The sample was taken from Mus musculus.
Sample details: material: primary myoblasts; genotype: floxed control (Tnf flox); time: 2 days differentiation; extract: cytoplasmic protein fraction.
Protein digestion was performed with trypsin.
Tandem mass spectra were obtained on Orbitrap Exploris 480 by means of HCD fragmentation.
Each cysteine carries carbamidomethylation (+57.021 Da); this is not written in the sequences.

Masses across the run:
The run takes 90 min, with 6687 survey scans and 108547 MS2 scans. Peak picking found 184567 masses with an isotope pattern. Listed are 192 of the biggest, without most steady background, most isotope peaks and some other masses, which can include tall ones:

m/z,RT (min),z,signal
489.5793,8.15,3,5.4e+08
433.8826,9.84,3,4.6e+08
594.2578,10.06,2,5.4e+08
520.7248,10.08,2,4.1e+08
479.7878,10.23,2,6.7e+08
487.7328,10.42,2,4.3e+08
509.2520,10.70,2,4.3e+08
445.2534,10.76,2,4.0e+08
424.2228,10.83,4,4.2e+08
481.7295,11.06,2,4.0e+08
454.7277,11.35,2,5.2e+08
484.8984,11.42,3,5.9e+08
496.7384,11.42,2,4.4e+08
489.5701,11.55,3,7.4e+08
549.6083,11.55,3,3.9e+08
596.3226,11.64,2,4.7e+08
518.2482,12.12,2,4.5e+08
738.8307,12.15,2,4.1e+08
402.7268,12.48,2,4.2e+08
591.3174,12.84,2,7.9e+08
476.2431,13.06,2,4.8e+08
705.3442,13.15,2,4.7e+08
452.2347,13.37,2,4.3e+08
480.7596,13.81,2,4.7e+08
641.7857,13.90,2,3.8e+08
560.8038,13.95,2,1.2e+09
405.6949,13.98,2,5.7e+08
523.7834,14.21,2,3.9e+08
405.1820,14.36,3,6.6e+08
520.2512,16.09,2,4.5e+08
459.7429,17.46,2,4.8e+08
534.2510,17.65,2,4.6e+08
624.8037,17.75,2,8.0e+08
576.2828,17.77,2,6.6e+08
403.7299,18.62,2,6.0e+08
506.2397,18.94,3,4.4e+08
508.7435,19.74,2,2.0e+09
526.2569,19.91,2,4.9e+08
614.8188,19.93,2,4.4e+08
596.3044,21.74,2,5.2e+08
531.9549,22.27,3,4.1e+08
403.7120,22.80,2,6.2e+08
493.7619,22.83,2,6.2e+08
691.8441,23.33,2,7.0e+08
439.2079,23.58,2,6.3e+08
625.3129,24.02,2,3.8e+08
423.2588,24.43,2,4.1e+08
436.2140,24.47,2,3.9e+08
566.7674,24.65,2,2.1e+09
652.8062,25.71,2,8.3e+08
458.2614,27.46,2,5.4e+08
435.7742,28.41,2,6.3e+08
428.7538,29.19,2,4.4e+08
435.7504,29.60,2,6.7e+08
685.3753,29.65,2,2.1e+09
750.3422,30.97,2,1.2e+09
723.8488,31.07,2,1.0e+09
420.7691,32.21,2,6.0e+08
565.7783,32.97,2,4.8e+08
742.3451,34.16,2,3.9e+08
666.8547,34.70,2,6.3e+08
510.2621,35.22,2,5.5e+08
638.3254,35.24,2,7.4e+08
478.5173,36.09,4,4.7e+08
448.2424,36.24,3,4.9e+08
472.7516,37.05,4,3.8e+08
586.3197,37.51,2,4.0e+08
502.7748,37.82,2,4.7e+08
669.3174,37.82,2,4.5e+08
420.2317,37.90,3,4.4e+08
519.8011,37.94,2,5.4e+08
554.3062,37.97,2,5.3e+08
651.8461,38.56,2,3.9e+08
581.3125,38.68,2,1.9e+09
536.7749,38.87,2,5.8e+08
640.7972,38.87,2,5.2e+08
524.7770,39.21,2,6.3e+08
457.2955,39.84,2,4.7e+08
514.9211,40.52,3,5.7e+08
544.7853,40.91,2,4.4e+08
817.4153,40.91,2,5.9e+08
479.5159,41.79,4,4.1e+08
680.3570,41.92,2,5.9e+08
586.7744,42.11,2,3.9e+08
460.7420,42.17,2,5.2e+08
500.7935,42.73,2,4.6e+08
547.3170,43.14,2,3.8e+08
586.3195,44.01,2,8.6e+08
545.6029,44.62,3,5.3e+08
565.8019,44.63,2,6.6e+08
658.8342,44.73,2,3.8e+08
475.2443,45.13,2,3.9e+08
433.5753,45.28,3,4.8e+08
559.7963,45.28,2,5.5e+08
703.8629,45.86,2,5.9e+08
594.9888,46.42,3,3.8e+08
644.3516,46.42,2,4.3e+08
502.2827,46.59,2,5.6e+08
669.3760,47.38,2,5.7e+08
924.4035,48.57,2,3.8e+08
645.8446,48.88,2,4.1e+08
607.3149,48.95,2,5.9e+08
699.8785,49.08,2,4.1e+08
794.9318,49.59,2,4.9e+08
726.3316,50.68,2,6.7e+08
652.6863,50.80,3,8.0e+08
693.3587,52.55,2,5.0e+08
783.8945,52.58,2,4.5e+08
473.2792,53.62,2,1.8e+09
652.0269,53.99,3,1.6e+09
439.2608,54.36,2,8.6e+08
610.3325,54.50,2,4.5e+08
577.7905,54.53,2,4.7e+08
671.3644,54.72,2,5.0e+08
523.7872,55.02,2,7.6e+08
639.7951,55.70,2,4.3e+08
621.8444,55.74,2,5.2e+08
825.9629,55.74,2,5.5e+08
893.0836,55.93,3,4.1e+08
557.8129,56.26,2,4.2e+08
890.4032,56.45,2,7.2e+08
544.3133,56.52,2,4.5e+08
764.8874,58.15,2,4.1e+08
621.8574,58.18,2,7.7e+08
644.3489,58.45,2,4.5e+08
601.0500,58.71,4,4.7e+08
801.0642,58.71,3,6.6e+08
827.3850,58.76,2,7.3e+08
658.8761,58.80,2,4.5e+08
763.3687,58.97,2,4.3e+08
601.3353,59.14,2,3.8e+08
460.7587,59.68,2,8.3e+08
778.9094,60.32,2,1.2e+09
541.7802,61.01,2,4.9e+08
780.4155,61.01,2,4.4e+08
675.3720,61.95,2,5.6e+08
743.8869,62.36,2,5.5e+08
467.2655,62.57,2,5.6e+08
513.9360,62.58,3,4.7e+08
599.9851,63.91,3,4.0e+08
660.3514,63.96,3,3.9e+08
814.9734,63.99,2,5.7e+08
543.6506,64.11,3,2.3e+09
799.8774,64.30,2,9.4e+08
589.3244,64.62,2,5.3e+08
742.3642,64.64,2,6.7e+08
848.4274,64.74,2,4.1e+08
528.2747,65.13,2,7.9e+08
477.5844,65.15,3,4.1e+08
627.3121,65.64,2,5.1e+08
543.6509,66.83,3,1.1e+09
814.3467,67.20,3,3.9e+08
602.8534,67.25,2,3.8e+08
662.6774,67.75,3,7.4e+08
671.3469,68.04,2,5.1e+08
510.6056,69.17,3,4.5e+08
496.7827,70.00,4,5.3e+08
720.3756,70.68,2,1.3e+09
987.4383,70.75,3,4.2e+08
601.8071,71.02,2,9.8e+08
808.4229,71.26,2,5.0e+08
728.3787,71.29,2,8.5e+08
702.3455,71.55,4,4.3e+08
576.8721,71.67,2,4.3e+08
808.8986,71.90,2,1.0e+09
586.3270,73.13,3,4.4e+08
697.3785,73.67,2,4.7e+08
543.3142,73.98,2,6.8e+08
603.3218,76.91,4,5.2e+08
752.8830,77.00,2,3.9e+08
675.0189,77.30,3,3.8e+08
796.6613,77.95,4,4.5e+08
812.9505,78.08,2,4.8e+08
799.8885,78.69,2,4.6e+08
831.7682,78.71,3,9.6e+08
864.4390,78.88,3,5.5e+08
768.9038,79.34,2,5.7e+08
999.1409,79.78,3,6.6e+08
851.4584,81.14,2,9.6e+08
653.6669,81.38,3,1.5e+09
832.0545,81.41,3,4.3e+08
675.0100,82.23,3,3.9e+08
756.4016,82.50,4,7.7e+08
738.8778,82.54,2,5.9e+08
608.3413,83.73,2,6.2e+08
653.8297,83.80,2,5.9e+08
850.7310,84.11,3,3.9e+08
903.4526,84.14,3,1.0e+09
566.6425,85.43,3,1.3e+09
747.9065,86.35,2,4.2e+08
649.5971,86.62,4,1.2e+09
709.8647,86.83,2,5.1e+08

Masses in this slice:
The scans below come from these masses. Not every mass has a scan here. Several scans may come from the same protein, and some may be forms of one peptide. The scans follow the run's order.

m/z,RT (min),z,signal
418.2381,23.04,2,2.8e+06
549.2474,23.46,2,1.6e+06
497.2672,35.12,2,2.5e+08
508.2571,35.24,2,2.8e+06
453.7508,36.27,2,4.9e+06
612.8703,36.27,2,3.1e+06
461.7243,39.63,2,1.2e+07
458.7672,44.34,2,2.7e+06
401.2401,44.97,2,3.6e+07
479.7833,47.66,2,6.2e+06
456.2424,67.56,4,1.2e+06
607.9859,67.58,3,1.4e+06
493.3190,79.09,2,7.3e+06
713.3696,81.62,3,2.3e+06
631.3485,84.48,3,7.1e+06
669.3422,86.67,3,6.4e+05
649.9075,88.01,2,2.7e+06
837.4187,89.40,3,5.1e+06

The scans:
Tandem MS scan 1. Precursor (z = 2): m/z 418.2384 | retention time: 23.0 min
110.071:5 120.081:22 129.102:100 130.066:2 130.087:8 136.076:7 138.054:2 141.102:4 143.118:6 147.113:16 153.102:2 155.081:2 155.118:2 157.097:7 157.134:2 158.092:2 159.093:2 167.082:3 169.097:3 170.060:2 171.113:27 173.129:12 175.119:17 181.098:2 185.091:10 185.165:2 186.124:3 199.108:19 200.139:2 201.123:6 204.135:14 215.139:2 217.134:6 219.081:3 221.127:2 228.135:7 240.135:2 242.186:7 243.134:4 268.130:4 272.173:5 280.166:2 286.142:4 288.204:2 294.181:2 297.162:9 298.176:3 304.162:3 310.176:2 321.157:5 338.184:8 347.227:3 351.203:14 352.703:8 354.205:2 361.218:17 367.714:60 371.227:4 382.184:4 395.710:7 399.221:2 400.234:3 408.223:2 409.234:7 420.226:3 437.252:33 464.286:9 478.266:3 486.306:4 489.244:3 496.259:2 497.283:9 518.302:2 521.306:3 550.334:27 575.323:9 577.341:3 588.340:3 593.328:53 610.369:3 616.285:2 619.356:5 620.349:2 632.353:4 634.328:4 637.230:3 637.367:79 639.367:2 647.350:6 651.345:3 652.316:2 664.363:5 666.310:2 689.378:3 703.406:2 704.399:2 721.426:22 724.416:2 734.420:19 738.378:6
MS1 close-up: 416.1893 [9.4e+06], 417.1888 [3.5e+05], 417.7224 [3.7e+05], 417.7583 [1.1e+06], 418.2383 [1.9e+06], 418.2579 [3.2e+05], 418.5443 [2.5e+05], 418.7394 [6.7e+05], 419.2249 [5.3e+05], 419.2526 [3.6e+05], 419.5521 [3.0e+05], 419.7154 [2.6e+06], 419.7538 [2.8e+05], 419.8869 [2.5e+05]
Explained peaks: 175.12: y1 +R | 338.18: y2 +Y | 437.25: y3 +V | 550.33: y4 +I | 637.37: y5 +S | 734.42: y6 +P | 367.71: y6++ | 199.11: b2 +TP | 286.14: b3 +S | 399.22: b4 +I | 158.09: y1-NH3 | 321.16: y2-NH3 | 420.23: y3-NH3 | 619.36: y5-H2O | 181.10: b2-H2O | 268.13: b3-H2O | 171.11: a2 | 371.23: a4 | 409.23: precursor-H2O++ | 280.17: int PSI-H2O | 298.18: int PSI | 136.08: immonium Y
Leading candidate: TPSIVYR
Posterior probability: 0.99

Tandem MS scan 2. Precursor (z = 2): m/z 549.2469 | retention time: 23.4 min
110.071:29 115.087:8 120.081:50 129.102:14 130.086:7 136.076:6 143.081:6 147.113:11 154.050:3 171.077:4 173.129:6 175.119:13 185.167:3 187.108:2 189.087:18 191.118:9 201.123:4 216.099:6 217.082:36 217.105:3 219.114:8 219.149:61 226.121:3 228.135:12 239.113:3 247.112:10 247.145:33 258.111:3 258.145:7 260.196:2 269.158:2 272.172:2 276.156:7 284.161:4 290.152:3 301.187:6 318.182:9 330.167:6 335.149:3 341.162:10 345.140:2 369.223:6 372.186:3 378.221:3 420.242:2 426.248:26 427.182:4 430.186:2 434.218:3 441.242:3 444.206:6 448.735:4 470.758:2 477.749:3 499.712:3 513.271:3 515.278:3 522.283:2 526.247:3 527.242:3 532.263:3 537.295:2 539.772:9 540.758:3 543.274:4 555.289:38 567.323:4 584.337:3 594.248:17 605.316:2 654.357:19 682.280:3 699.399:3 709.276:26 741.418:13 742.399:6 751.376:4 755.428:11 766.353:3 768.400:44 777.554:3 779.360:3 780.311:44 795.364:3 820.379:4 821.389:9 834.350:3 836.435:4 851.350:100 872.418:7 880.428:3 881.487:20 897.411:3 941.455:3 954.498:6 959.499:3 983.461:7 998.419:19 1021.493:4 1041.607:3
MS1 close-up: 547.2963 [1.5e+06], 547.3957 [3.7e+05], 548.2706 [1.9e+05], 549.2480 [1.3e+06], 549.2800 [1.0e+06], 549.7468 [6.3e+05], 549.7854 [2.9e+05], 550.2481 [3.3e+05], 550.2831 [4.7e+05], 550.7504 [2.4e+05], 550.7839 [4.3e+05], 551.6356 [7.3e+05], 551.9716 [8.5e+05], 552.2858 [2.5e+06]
Explained peaks: 175.12: y1 +R | 335.15: y2 +C | 434.22: y3 +V | 594.25: y4 +C | 709.28: y5 +D | 780.31: y6 +A | 851.35: y7 +A | 998.42: y8 +F | 499.71: y8++ | 247.15: b2 +VF | 318.18: b3 +A | 219.15: a2 | 258.11: int AAD | 290.15: int FAA | 120.08: immonium F
Leading candidate: VFAADCVCR
Posterior probability: 0.99
Further peaks fit a co-eluting peptide: SEINVEGPPR [z=2] - 217.08: b2 | 272.17: y2 | 330.17: b3 | 369.22: y3 | 426.25: y4 | 444.21: b4 | 543.27: b5 | 555.29: y5 | 654.36: y6 | 768.40: y7 | 881.49: y8

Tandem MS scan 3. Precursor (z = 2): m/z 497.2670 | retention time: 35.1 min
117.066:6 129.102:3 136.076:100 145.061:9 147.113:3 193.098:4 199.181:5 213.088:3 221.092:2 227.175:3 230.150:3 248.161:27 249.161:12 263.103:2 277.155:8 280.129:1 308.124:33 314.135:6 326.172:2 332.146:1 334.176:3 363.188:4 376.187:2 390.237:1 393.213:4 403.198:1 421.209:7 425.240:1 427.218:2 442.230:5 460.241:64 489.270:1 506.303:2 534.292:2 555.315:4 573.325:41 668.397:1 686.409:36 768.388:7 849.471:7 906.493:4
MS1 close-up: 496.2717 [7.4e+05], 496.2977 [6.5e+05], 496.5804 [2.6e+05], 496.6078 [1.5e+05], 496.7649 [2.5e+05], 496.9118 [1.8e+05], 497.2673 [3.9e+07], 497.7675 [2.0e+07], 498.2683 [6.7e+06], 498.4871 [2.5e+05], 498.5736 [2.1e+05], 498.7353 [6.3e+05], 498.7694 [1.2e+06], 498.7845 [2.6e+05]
Explained peaks: 147.11: y1 +K | 248.16: y2 +T | 363.19: y3 +D | 460.24: y4 +P | 573.33: y5 +L | 686.41: y6 +L | 849.47: y7 +Y | 425.24: y7++ | 906.49: y8 +G | 145.06: b2 +SG | 308.12: b3 +Y | 421.21: b4 +L | 534.29: b5 +L | 129.10: y1-H2O | 230.15: y2-H2O | 442.23: y4-H2O | 555.32: y5-H2O | 668.40: y6-H2O | 403.20: b4-H2O | 117.07: a2 | 280.13: a3 | 393.21: a4 | 193.10: int GY-CO | 199.18: int LL-CO | 213.09: int PD | 221.09: int GY | 227.18: int LL | 249.16: int YL-CO | 277.16: int YL | 314.14: int PDT | 326.17: int LPD | 334.18: int GYL | 390.24: int YLL | 427.22: int LPDT | 136.08: immonium Y
Leading candidate: SGYLLPDTK
Posterior probability: 0.99

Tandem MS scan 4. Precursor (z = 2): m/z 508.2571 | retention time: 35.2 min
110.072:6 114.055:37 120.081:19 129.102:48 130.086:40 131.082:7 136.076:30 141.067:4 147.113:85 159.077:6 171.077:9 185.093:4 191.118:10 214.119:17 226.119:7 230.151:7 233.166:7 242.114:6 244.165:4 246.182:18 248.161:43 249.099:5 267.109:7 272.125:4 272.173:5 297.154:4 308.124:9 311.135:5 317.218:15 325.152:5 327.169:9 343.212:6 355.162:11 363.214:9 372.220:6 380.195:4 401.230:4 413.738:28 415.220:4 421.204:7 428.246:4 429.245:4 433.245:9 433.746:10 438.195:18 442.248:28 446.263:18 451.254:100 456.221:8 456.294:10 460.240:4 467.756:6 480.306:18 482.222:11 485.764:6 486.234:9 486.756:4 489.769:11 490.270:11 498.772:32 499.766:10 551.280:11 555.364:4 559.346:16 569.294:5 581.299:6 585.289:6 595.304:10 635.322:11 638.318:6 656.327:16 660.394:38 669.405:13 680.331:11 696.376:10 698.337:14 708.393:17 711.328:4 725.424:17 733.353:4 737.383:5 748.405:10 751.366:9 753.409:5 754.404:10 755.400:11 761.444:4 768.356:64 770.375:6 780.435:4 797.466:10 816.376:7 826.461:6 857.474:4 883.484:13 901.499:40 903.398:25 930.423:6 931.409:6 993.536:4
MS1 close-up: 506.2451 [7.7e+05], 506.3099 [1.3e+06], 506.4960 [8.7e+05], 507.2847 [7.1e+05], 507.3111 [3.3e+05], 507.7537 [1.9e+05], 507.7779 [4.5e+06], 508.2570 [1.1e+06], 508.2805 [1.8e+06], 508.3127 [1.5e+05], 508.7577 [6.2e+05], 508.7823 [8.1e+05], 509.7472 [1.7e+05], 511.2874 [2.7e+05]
Relative to scan 3, the neutral mass is about 21.98 Da heavier. The peaks in common include scan 3's b3, b4, y1 and y2. Moved by the same mass: that scan's y4 to 482.22, y5 to 595.30, y6 to 708.39.
Explained peaks: 147.11: y1 +K | 248.16: y2 +T | 482.22: y4 +PD(+21.98) | 595.30: y5 +L | 708.39: y6 +L | 308.12: b3 +SGY | 421.20: b4 +L | 768.36: b7 +LPD(+21.98) | 129.10: y1-H2O | 130.09: y1-NH3 | 230.15: y2-H2O | 136.08: immonium Y
Leading candidate: SGYLLPDTK with a sodium ion in place of a proton (+21.982 Da) (unlocalised)
Posterior probability: 0.90

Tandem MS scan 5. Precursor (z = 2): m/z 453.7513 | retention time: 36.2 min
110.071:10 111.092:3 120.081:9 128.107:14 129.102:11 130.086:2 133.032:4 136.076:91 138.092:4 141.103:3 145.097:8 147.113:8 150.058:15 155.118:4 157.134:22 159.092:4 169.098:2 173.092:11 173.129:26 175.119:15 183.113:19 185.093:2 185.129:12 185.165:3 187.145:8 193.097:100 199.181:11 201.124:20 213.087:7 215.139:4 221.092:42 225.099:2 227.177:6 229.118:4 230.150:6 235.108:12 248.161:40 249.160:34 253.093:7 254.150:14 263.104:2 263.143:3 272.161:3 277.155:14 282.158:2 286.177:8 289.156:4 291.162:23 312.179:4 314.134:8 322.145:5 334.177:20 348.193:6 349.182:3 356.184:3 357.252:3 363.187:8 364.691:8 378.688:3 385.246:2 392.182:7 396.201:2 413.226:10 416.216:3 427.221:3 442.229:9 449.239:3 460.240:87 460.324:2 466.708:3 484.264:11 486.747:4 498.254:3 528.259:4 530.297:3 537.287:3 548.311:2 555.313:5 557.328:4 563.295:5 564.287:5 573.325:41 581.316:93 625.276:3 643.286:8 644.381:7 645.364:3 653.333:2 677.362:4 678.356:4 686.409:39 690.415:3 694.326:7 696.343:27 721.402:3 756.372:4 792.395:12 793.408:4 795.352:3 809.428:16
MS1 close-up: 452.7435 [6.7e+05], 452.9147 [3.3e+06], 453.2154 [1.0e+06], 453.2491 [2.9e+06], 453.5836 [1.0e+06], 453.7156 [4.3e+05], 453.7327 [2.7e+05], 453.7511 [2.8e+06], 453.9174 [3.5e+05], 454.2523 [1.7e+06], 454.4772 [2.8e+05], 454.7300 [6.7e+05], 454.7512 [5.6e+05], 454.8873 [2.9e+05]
Relative to scan 3, this peptide measures about 87.03 Da lighter. Recurring here: scan 3's y1, y2, y3, y4, y5 and y6. Shifted by that mass: scan 3's b3 to 221.09 (b2 here), b4 to 334.18 (b3 here).
Explained peaks: 147.11: y1 +K | 248.16: y2 +T | 363.19: y3 +D | 460.24: y4 +P | 573.33: y5 +L | 686.41: y6 +L | 221.09: b2 +GY | 334.18: b3 +L | 129.10: y1-H2O | 130.09: y1-NH3 | 230.15: y2-H2O | 442.23: y4-H2O | 555.31: y5-H2O | 193.10: a2 | 185.09: int PD-CO | 199.18: int LL-CO | 213.09: int PD | 227.18: int LL | 249.16: int YL-CO | 277.16: int YL | 314.13: int PDT | 427.22: int LPDT | 136.08: immonium Y
Leading candidate: GYLLPDTK
Posterior probability: 0.99

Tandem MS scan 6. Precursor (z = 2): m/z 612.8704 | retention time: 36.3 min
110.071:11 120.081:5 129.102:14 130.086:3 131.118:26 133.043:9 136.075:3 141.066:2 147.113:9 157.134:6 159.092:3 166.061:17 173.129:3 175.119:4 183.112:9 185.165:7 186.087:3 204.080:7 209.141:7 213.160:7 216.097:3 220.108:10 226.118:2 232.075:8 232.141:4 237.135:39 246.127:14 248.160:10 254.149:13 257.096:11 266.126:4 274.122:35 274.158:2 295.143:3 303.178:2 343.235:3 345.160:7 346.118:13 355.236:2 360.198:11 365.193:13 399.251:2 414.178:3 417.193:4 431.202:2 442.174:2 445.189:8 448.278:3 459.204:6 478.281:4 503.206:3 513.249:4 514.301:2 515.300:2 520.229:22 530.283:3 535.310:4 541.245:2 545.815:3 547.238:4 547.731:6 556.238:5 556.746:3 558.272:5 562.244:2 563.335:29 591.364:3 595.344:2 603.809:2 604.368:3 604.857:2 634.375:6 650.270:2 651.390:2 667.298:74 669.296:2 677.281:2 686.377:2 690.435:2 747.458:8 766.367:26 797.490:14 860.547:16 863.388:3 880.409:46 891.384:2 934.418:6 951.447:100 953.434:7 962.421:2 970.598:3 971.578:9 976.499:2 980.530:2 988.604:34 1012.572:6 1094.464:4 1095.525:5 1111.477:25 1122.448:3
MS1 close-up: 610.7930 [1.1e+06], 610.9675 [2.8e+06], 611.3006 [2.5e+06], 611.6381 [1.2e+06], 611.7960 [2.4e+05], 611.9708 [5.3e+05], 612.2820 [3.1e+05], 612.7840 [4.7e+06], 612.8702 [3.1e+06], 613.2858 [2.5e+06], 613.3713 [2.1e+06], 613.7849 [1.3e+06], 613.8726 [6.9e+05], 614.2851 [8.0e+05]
Explained peaks: 147.11: y1 +K | 248.16: y2 +T | 448.28: y4 +SL | 535.31: y5 +S | 634.38: y6 +V | 747.46: y7 +L | 860.55: y8 +L | 988.60: y9 +Q | 563.34: y10++ +H | 237.14: b2 +VH | 365.19: b3 +Q | 478.28: b4 +L | 591.36: b5 +L | 690.44: b6 +V | 129.10: y1-H2O | 130.09: y1-NH3 | 343.24: y3-H2O | 970.60: y9-H2O | 971.58: y9-NH3 | 209.14: a2 | 355.24: int QLL | 110.07: immonium H
Leading candidate: VHQLLVSSLTK
Posterior probability: 0.99
Further peaks fit a co-eluting peptide: ICANVFCGAGR [z=2] - 175.12: y1 | 232.14: y2 | 274.12: b2 | 303.18: y3 | 345.16: b3 | 360.20: y4 | 459.20: b4 | 520.23: y5 | 558.27: b5 | 667.30: y6 | 766.37: y7 | 880.41: y8 | 951.45: y9 | 1111.48: y10

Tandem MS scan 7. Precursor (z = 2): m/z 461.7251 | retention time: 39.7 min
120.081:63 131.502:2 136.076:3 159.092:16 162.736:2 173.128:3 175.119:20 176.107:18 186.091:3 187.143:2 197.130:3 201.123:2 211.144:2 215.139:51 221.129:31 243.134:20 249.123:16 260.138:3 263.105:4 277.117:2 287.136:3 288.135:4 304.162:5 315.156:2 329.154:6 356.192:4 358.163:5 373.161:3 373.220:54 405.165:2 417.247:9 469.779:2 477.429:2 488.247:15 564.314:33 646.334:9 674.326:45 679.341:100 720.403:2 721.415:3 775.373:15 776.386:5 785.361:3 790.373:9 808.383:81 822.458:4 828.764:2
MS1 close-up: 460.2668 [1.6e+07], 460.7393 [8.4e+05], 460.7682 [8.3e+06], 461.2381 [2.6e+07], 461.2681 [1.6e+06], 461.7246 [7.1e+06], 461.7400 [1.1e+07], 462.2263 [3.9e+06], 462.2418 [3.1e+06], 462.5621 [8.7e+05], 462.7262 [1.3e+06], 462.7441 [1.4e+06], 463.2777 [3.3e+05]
Explained peaks: 175.12: y1 +R | 373.22: y3 +TP | 646.33: y5 +SW | 775.37: y6 +E | 277.12: b2 +FE | 356.19: y3-NH3 | 315.16: y5-NH3++ | 249.12: a2 | 120.08: immonium F | 159.09: immonium W
Leading candidate: FESWTPR
Posterior probability: 0.80
Further peaks fit a co-eluting peptide: IEDFLER [z=2] - 243.13: b2 | 304.16: y2 | 358.16: b3 | 417.25: y3 | 564.31: y4 | 679.34: y5 | 808.38: y6

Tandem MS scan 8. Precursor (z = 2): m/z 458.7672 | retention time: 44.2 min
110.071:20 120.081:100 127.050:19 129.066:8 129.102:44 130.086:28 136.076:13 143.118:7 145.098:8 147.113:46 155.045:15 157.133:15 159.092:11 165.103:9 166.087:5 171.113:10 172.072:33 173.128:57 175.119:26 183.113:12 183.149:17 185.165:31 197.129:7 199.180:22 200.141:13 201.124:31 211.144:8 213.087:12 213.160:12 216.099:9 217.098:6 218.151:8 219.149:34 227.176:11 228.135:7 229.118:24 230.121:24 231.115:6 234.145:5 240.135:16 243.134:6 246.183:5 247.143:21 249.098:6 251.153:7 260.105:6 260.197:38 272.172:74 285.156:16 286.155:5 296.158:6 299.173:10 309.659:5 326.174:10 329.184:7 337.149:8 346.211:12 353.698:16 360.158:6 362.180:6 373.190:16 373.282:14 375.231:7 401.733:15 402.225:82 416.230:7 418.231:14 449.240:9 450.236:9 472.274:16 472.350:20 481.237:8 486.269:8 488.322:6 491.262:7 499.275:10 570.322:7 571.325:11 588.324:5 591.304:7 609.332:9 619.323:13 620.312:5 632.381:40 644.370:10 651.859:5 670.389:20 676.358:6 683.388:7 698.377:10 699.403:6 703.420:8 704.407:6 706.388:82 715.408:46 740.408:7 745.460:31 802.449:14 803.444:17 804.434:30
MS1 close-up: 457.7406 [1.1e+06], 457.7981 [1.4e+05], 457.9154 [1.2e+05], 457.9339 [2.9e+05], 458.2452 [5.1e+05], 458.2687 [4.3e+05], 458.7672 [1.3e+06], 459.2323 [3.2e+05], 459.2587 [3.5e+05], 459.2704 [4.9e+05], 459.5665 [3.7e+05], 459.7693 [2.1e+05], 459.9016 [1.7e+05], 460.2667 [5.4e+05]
Explained peaks: 147.11: y1 +K | 260.20: y2 +L | 373.28: y3 +I | 472.35: y4 +V | 632.38: y5 +C | 745.46: y6 +L | 172.07: b2 +GN | 285.16: b3 +L | 129.10: y1-H2O | 130.09: y1-NH3 | 155.05: b2-NH3
Leading candidate: GNLCVILK
Posterior probability: 0.99

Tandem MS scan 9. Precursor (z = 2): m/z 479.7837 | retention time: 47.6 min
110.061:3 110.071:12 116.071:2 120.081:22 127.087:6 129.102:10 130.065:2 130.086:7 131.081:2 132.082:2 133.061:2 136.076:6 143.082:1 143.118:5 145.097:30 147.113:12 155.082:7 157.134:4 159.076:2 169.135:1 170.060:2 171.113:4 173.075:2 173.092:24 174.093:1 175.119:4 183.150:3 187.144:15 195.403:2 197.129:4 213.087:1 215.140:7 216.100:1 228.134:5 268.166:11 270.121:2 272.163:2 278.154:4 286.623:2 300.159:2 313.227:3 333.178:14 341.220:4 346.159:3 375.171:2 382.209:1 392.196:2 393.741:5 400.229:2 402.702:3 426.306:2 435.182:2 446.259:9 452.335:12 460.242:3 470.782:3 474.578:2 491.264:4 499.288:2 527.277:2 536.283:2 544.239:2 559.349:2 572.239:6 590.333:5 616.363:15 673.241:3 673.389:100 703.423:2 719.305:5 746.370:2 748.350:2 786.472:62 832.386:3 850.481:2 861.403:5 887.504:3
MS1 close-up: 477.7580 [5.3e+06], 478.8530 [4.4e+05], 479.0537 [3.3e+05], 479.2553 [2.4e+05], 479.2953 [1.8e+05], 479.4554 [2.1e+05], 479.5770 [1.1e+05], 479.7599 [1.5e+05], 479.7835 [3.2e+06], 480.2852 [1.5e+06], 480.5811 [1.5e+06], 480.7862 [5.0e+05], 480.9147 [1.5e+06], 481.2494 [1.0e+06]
Explained peaks: 147.11: y1 +K | 333.18: y3 +GE | 446.26: y4 +L | 559.35: y5 +L | 616.36: y6 +G | 673.39: y7 +G | 786.47: y8 +L | 393.74: y8++ | 173.09: b2 +AT | 129.10: y1-H2O | 130.09: y1-NH3 | 155.08: b2-H2O | 268.17: b3-H2O | 382.21: b5-H2O | 145.10: a2 | 470.78: precursor-H2O++ | 143.12: int LG-CO | 171.11: int LG | 187.14: int TL-CO | 197.13: int TL-H2O | 215.14: int TL | 228.13: int LGG | 272.16: int TLG | 341.22: int LGGL
Leading candidate: ATLGGLLGEK
Posterior probability: 0.99
Further peaks fit a co-eluting peptide: EWHHFLVVNMK [z=3] - 278.15: y2 | 392.20: y3 | 491.26: y4 | 590.33: y5 | 703.42: y6 | 850.48: y7

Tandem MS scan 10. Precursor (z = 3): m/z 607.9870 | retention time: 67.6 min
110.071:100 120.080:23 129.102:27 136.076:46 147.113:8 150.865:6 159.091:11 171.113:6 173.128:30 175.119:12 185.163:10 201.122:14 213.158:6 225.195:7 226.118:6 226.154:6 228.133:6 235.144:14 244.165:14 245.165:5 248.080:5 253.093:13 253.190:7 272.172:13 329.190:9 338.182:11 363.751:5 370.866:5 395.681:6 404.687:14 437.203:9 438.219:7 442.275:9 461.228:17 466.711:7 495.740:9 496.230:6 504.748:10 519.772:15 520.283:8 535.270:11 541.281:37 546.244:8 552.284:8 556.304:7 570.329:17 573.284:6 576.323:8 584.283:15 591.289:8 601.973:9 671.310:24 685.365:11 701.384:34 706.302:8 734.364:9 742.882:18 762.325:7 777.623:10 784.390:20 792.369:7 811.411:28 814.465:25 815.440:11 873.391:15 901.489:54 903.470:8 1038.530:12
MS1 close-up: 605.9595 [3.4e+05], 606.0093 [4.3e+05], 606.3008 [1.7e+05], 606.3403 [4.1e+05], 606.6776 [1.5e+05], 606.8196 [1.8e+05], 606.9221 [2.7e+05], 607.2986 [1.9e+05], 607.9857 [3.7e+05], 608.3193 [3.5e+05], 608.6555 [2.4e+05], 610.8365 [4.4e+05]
Explained peaks: 175.12: y1 +R | 272.17: y2 +P | 329.19: y3 +G | 442.28: y4 +I | 570.33: y5 +Q | 701.38: y6 +M | 814.47: y7 +L | 901.49: y8 +S | 519.77: y9++ +H | 576.32: y10++ +L | 685.37: y12++ +FA | 742.88: y13++ +D | 811.41: y14++ +H | 541.28: y14+++ | 201.12: b2 +SL | 338.18: b3 +H | 671.31: b6 +DFA | 784.39: b7 +L | 461.23: b8++ +H | 504.75: b9++ +S | 734.36: y13-NH3++ | 495.74: b9-H2O++ | 552.28: b10-H2O++ | 173.13: a2 | 601.97: precursor-H2O+++ | 171.11: int IG | 253.09: int HD | 110.07: immonium H | 120.08: immonium F
Leading candidate: SLHDFALHSLMQIGPR
Posterior probability: 0.99

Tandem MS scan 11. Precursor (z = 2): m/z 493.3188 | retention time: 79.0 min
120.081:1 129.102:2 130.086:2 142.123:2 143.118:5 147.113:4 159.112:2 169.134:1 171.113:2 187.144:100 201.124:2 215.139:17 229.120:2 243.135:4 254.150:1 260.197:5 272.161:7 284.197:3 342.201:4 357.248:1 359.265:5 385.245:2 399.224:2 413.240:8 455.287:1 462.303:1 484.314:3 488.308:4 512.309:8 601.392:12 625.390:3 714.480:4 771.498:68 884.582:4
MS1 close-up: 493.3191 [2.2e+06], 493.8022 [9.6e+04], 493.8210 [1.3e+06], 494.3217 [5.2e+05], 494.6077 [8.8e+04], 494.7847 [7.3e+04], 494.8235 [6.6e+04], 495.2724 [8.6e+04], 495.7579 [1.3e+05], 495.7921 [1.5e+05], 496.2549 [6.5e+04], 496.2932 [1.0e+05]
Explained peaks: 147.11: y1 +K | 260.20: y2 +L | 171.11: b2 +AV | 512.31: b5 +VLE | 625.39: b6 +L | 129.10: y1-H2O | 130.09: y1-NH3 | 143.12: a2 | 484.31: precursor-H2O++
Leading candidate: AVVLELTLK
Posterior probability: 0.90

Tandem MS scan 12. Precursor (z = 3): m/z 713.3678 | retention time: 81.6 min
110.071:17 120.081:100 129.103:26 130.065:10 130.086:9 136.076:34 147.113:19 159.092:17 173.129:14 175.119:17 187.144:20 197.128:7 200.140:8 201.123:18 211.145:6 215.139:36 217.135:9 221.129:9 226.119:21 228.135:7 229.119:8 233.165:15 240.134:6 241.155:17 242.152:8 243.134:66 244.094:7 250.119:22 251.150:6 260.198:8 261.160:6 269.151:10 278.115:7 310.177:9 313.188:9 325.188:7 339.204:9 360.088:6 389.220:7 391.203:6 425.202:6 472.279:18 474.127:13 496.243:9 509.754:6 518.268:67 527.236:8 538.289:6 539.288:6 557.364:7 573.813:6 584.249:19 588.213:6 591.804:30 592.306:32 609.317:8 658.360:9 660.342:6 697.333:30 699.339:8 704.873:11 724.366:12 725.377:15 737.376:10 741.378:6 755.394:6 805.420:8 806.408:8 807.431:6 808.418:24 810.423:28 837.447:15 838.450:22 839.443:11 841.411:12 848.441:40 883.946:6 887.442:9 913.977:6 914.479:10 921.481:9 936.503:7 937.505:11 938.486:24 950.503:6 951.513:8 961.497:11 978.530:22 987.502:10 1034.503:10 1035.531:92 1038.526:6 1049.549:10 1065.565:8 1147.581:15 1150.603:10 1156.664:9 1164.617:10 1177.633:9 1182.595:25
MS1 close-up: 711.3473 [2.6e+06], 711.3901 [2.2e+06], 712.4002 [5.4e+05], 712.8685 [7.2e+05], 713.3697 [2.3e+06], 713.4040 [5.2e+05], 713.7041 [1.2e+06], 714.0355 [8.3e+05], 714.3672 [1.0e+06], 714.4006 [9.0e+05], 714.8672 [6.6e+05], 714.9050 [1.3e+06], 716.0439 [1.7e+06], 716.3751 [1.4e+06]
Explained peaks: 147.11: y1 +K | 496.24: y4 +SFD | 609.32: y5 +L | 737.38: y6 +Q | 808.42: y7 +A | 978.53: y9 +GL | 1049.55: y10 +A | 1150.60: y11 +T | 313.19: b3 +LAQ | 841.41: b9 | 129.10: y1-H2O | 130.09: y1-NH3 | 391.20: y3-H2O | 592.31: y5-NH3 | 961.50: y9-NH3 | 704.87: y14-NH3++ | 120.08: immonium F
Leading candidate: LAQVADDGAFTAGLAQLSFDK
Posterior probability: 0.99

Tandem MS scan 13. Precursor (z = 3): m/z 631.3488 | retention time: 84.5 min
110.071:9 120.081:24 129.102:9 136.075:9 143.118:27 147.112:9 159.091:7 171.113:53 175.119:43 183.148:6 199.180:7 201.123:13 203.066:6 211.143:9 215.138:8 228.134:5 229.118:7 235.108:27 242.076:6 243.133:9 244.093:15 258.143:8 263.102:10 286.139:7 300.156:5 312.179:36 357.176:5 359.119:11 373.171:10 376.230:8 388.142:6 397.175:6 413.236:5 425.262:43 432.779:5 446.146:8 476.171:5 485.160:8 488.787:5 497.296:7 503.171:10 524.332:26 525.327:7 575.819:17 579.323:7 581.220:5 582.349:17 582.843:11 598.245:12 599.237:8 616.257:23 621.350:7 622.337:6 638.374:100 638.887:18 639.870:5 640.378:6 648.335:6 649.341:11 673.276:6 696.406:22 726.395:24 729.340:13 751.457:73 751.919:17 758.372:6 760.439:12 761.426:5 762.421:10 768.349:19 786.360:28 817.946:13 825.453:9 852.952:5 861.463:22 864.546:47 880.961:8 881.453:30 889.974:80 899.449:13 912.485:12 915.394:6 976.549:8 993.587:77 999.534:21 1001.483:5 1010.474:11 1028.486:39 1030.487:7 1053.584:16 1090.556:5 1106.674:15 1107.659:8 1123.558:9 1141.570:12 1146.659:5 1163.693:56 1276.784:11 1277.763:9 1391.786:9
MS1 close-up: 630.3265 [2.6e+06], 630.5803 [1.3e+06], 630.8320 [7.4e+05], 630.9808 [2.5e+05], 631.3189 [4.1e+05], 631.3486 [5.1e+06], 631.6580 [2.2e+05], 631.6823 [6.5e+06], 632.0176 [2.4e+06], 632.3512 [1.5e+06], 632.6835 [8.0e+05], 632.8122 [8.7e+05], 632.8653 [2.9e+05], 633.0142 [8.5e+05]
Explained peaks: 175.12: y1 +R | 312.18: y2 +H | 425.26: y3 +L | 524.33: y4 +V | 638.37: y5 +N | 751.46: y6 +L | 376.23: y6++ | 864.55: y7 +L | 432.78: y7++ | 993.59: y8 +E | 497.30: y8++ | 1106.67: y9 +I | 1163.69: y10 +G | 582.35: y10++ | 1276.78: y11 +L | 638.89: y11++ | 1391.79: y12 +D | 696.41: y12++ | 760.44: y13++ +Q | 817.95: y14++ +D | 861.46: y15++ +S | 889.97: y16++ +G | 171.11: b2 +IG | 258.14: b3 +S | 373.17: b4 +D | 616.26: b6 +QD | 729.34: b7 +L | 786.36: b8 +G | 899.45: b9 +I | 1028.49: b10 +E | 1141.57: b11 +L | 621.35: y5-NH3 | 976.55: y8-NH3 | 488.79: y8-NH3++ | 1146.66: y10-NH3 | 751.92: y13-NH3++ | 852.95: y15-NH3++ | 880.96: y16-H2O++ | 598.25: b6-H2O | 599.24: b6-NH3 | 768.35: b8-H2O | 881.45: b9-H2O | 1010.47: b10-H2O | 1123.56: b11-H2O | 143.12: a2 | 758.37: a8 | 201.12: int DL-CO | 203.07: int SD | 215.14: int IE-CO | 228.13: int LN | 229.12: int DL | 243.13: int IE | 244.09: int DQ | 286.14: int DLG | 300.16: int GIE | 357.18: int QDL | 359.12: int DQD | 110.07: immonium H
Leading candidate: IGSDQDLGIELLNVLHR
Posterior probability: 0.99

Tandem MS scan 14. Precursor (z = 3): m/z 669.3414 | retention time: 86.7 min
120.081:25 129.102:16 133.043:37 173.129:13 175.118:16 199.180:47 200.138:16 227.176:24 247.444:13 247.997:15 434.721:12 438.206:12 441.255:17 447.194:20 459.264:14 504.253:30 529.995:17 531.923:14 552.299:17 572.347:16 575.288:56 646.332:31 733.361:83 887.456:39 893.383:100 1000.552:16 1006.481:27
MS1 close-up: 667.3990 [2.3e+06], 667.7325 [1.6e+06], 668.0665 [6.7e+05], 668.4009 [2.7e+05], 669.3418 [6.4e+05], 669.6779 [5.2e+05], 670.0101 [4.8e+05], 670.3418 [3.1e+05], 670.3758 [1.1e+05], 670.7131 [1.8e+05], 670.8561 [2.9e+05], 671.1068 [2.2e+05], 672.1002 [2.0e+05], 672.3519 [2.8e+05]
Explained peaks: 175.12: y1 +R | 504.25: y4 +QNS | 575.29: y5 +A | 646.33: y6 +A | 733.36: y7 +S | 893.38: y8 +C | 447.19: y8++ | 1006.48: y9 +L | 227.18: b2 +II | 459.26: b4 +MT | 572.35: b5 +I | 887.46: b8 +AED | 1000.55: b9 +L | 441.26: b4-H2O | 199.18: a2 | 133.04: immonium C(cam)
Leading candidate: IIMTIAEDLLCSAAQNSR
Posterior probability: 0.99

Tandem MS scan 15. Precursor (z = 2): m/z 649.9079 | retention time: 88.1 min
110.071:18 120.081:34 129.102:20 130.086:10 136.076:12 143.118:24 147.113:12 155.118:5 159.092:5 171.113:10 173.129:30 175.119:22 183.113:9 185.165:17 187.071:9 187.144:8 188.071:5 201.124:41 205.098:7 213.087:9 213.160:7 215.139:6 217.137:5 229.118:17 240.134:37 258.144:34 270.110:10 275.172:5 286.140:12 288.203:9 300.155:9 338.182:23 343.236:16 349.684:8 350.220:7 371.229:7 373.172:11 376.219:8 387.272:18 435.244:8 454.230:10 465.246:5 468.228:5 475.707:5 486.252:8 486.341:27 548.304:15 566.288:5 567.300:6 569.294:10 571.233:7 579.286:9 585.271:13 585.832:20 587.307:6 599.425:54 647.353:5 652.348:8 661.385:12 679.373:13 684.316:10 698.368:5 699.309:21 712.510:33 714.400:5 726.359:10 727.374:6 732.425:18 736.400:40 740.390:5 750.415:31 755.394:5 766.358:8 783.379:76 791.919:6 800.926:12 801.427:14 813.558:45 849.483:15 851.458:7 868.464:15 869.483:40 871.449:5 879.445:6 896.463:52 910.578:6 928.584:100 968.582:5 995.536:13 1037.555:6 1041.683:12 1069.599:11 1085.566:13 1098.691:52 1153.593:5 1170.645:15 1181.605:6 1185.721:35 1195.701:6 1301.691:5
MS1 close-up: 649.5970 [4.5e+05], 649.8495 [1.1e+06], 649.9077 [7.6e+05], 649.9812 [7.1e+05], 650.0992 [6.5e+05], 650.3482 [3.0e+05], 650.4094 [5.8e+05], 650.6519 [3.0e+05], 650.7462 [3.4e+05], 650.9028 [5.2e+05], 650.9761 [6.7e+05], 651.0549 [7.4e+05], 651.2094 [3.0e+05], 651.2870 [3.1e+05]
Explained peaks: 175.12: y1 +R | 288.20: y2 +I | 387.27: y3 +V | 486.34: y4 +V | 599.43: y5 +L | 712.51: y6 +L | 813.56: y7 +T | 928.58: y8 +D | 1098.69: y10 +GL | 1185.72: y11 +S | 201.12: b2 +LS | 258.14: b3 +G | 371.23: b4 +L | 486.25: b5 +D | 587.31: b6 +T | 910.58: y8-H2O | 183.11: b2-H2O | 240.13: b3-H2O | 569.29: b6-H2O | 173.13: a2 | 343.24: a4 | 286.14: int GLD | 373.17: int SGLD
Leading candidate: LSGLDTLLVVIR
Posterior probability: 0.99
Further peaks fit a co-eluting peptide: VIHDNFGIVEGLMTTVHAITATQK [z=4] - 147.11: y1 | 213.16: b2 | 275.17: y2 | 350.22: b3 | 376.22: y3 | 465.25: b4 | 548.30: y5 | 579.29: b5 | 661.39: y6 | 726.36: b6 | 732.43: y7 | 783.38: b7 | 869.48: y8 | 896.46: b8 | 995.54: b9 | 1069.60: y10 | 1170.65: y11 | 1301.69: y12

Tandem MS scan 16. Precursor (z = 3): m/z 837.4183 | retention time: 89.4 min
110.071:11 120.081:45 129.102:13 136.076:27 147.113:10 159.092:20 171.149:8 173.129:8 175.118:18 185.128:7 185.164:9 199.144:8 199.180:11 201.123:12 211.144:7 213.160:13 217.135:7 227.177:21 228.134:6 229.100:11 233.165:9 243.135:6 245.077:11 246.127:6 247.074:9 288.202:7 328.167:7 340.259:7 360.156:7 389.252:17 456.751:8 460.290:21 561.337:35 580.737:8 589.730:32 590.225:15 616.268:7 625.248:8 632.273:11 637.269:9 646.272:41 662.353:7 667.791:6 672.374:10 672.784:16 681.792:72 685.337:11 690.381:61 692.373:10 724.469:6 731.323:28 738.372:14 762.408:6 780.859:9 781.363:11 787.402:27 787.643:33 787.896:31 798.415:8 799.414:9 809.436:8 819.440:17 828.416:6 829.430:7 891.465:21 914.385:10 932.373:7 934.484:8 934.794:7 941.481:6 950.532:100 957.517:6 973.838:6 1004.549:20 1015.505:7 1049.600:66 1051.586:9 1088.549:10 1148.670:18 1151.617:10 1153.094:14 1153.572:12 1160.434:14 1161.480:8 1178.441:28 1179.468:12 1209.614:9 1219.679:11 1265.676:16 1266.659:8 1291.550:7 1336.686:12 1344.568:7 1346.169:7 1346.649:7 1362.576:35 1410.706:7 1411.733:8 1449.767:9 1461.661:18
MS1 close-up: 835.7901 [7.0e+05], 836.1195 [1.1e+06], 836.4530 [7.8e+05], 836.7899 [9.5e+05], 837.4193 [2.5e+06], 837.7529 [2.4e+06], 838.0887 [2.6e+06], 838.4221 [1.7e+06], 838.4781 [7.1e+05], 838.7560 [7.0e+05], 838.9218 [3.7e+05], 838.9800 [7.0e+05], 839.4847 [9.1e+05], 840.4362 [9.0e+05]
Explained peaks: 175.12: y1 +R | 288.20: y2 +L | 389.25: y3 +T | 460.29: y4 +A | 561.34: y5 +T | 690.38: y6 +E | 950.53: y8 +LF | 1049.60: y9 +V | 1148.67: y10 +V | 245.08: b2 +ED | 589.73: b10++ | 1291.55: b11 +L | 646.27: b11++ | 1362.58: b12 +A | 681.79: b12++ | 731.32: b13++ +V | 780.86: b14++ +V | 672.37: y6-H2O | 819.44: y7-H2O | 914.39: b8-H2O | 1160.43: b10-H2O | 637.27: b11-H2O++ | 1344.57: b12-H2O | 672.78: b12-H2O++ | 171.15: int VV-CO | 173.13: int TV-CO | 185.13: int LA | 185.16: int VL-CO | 199.14: int VV | 201.12: int TV | 213.16: int VL | 247.07: int MD | 360.16: int MDL | 120.08: immonium F | 781.36: b14++ 13C
Leading candidate: EDEDDKTVMDLAVVLFETATLR
Posterior probability: 0.99

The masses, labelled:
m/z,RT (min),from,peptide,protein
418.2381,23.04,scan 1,TPSIVYR,Heatr5a
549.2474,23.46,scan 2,VFAADCVCR,Heatr5a
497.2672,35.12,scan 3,SGYLLPDTK,Hsp90b1
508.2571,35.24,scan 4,SGYLLPDTK with a sodium ion in place of a proton (+21.982 Da); the site is not settled,Hsp90b1
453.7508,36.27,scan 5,GYLLPDTK,Hsp90b1
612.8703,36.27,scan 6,VHQLLVSSLTK,Heatr5a
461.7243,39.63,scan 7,FESWTPR (uncertain),"Bhlhe41, if the peptide is right"
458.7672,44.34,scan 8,GNLCVILK,Heatr5a
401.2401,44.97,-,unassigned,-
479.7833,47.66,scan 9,ATLGGLLGEK,Heatr5a
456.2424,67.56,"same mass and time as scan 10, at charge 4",SLHDFALHSLMQIGPR,Heatr5a
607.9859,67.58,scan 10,SLHDFALHSLMQIGPR,Heatr5a
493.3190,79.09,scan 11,AVVLELTLK,Bhlhe41 (or a close relative)
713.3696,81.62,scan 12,LAQVADDGAFTAGLAQLSFDK,Heatr5a
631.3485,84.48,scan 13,IGSDQDLGIELLNVLHR,Heatr5a
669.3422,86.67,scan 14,IIMTIAEDLLCSAAQNSR,Heatr5a
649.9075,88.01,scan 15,LSGLDTLLVVIR,Heatr5a
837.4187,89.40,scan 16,EDEDDKTVMDLAVVLFETATLR,Hsp90b1

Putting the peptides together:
- Scans 1, 2, 6, 8, 9, 10, 12, 13, 14 and 15: 10 peptides of HEAT repeat-containing protein 5A (Heatr5a, Q5PRF0). These scans cover residues 366-375, 532-549, 667-673, 690-697, 881-901, 1222-1230, 1285-1296, 1361-1371, 1596-1612 and 1968-1983 of its 2038 residues.
- Scans 3, 4, 5 and 16: 3 peptides of Endoplasmin (Hsp90b1, P08113). These scans cover residues 703-733 of its 802 residues.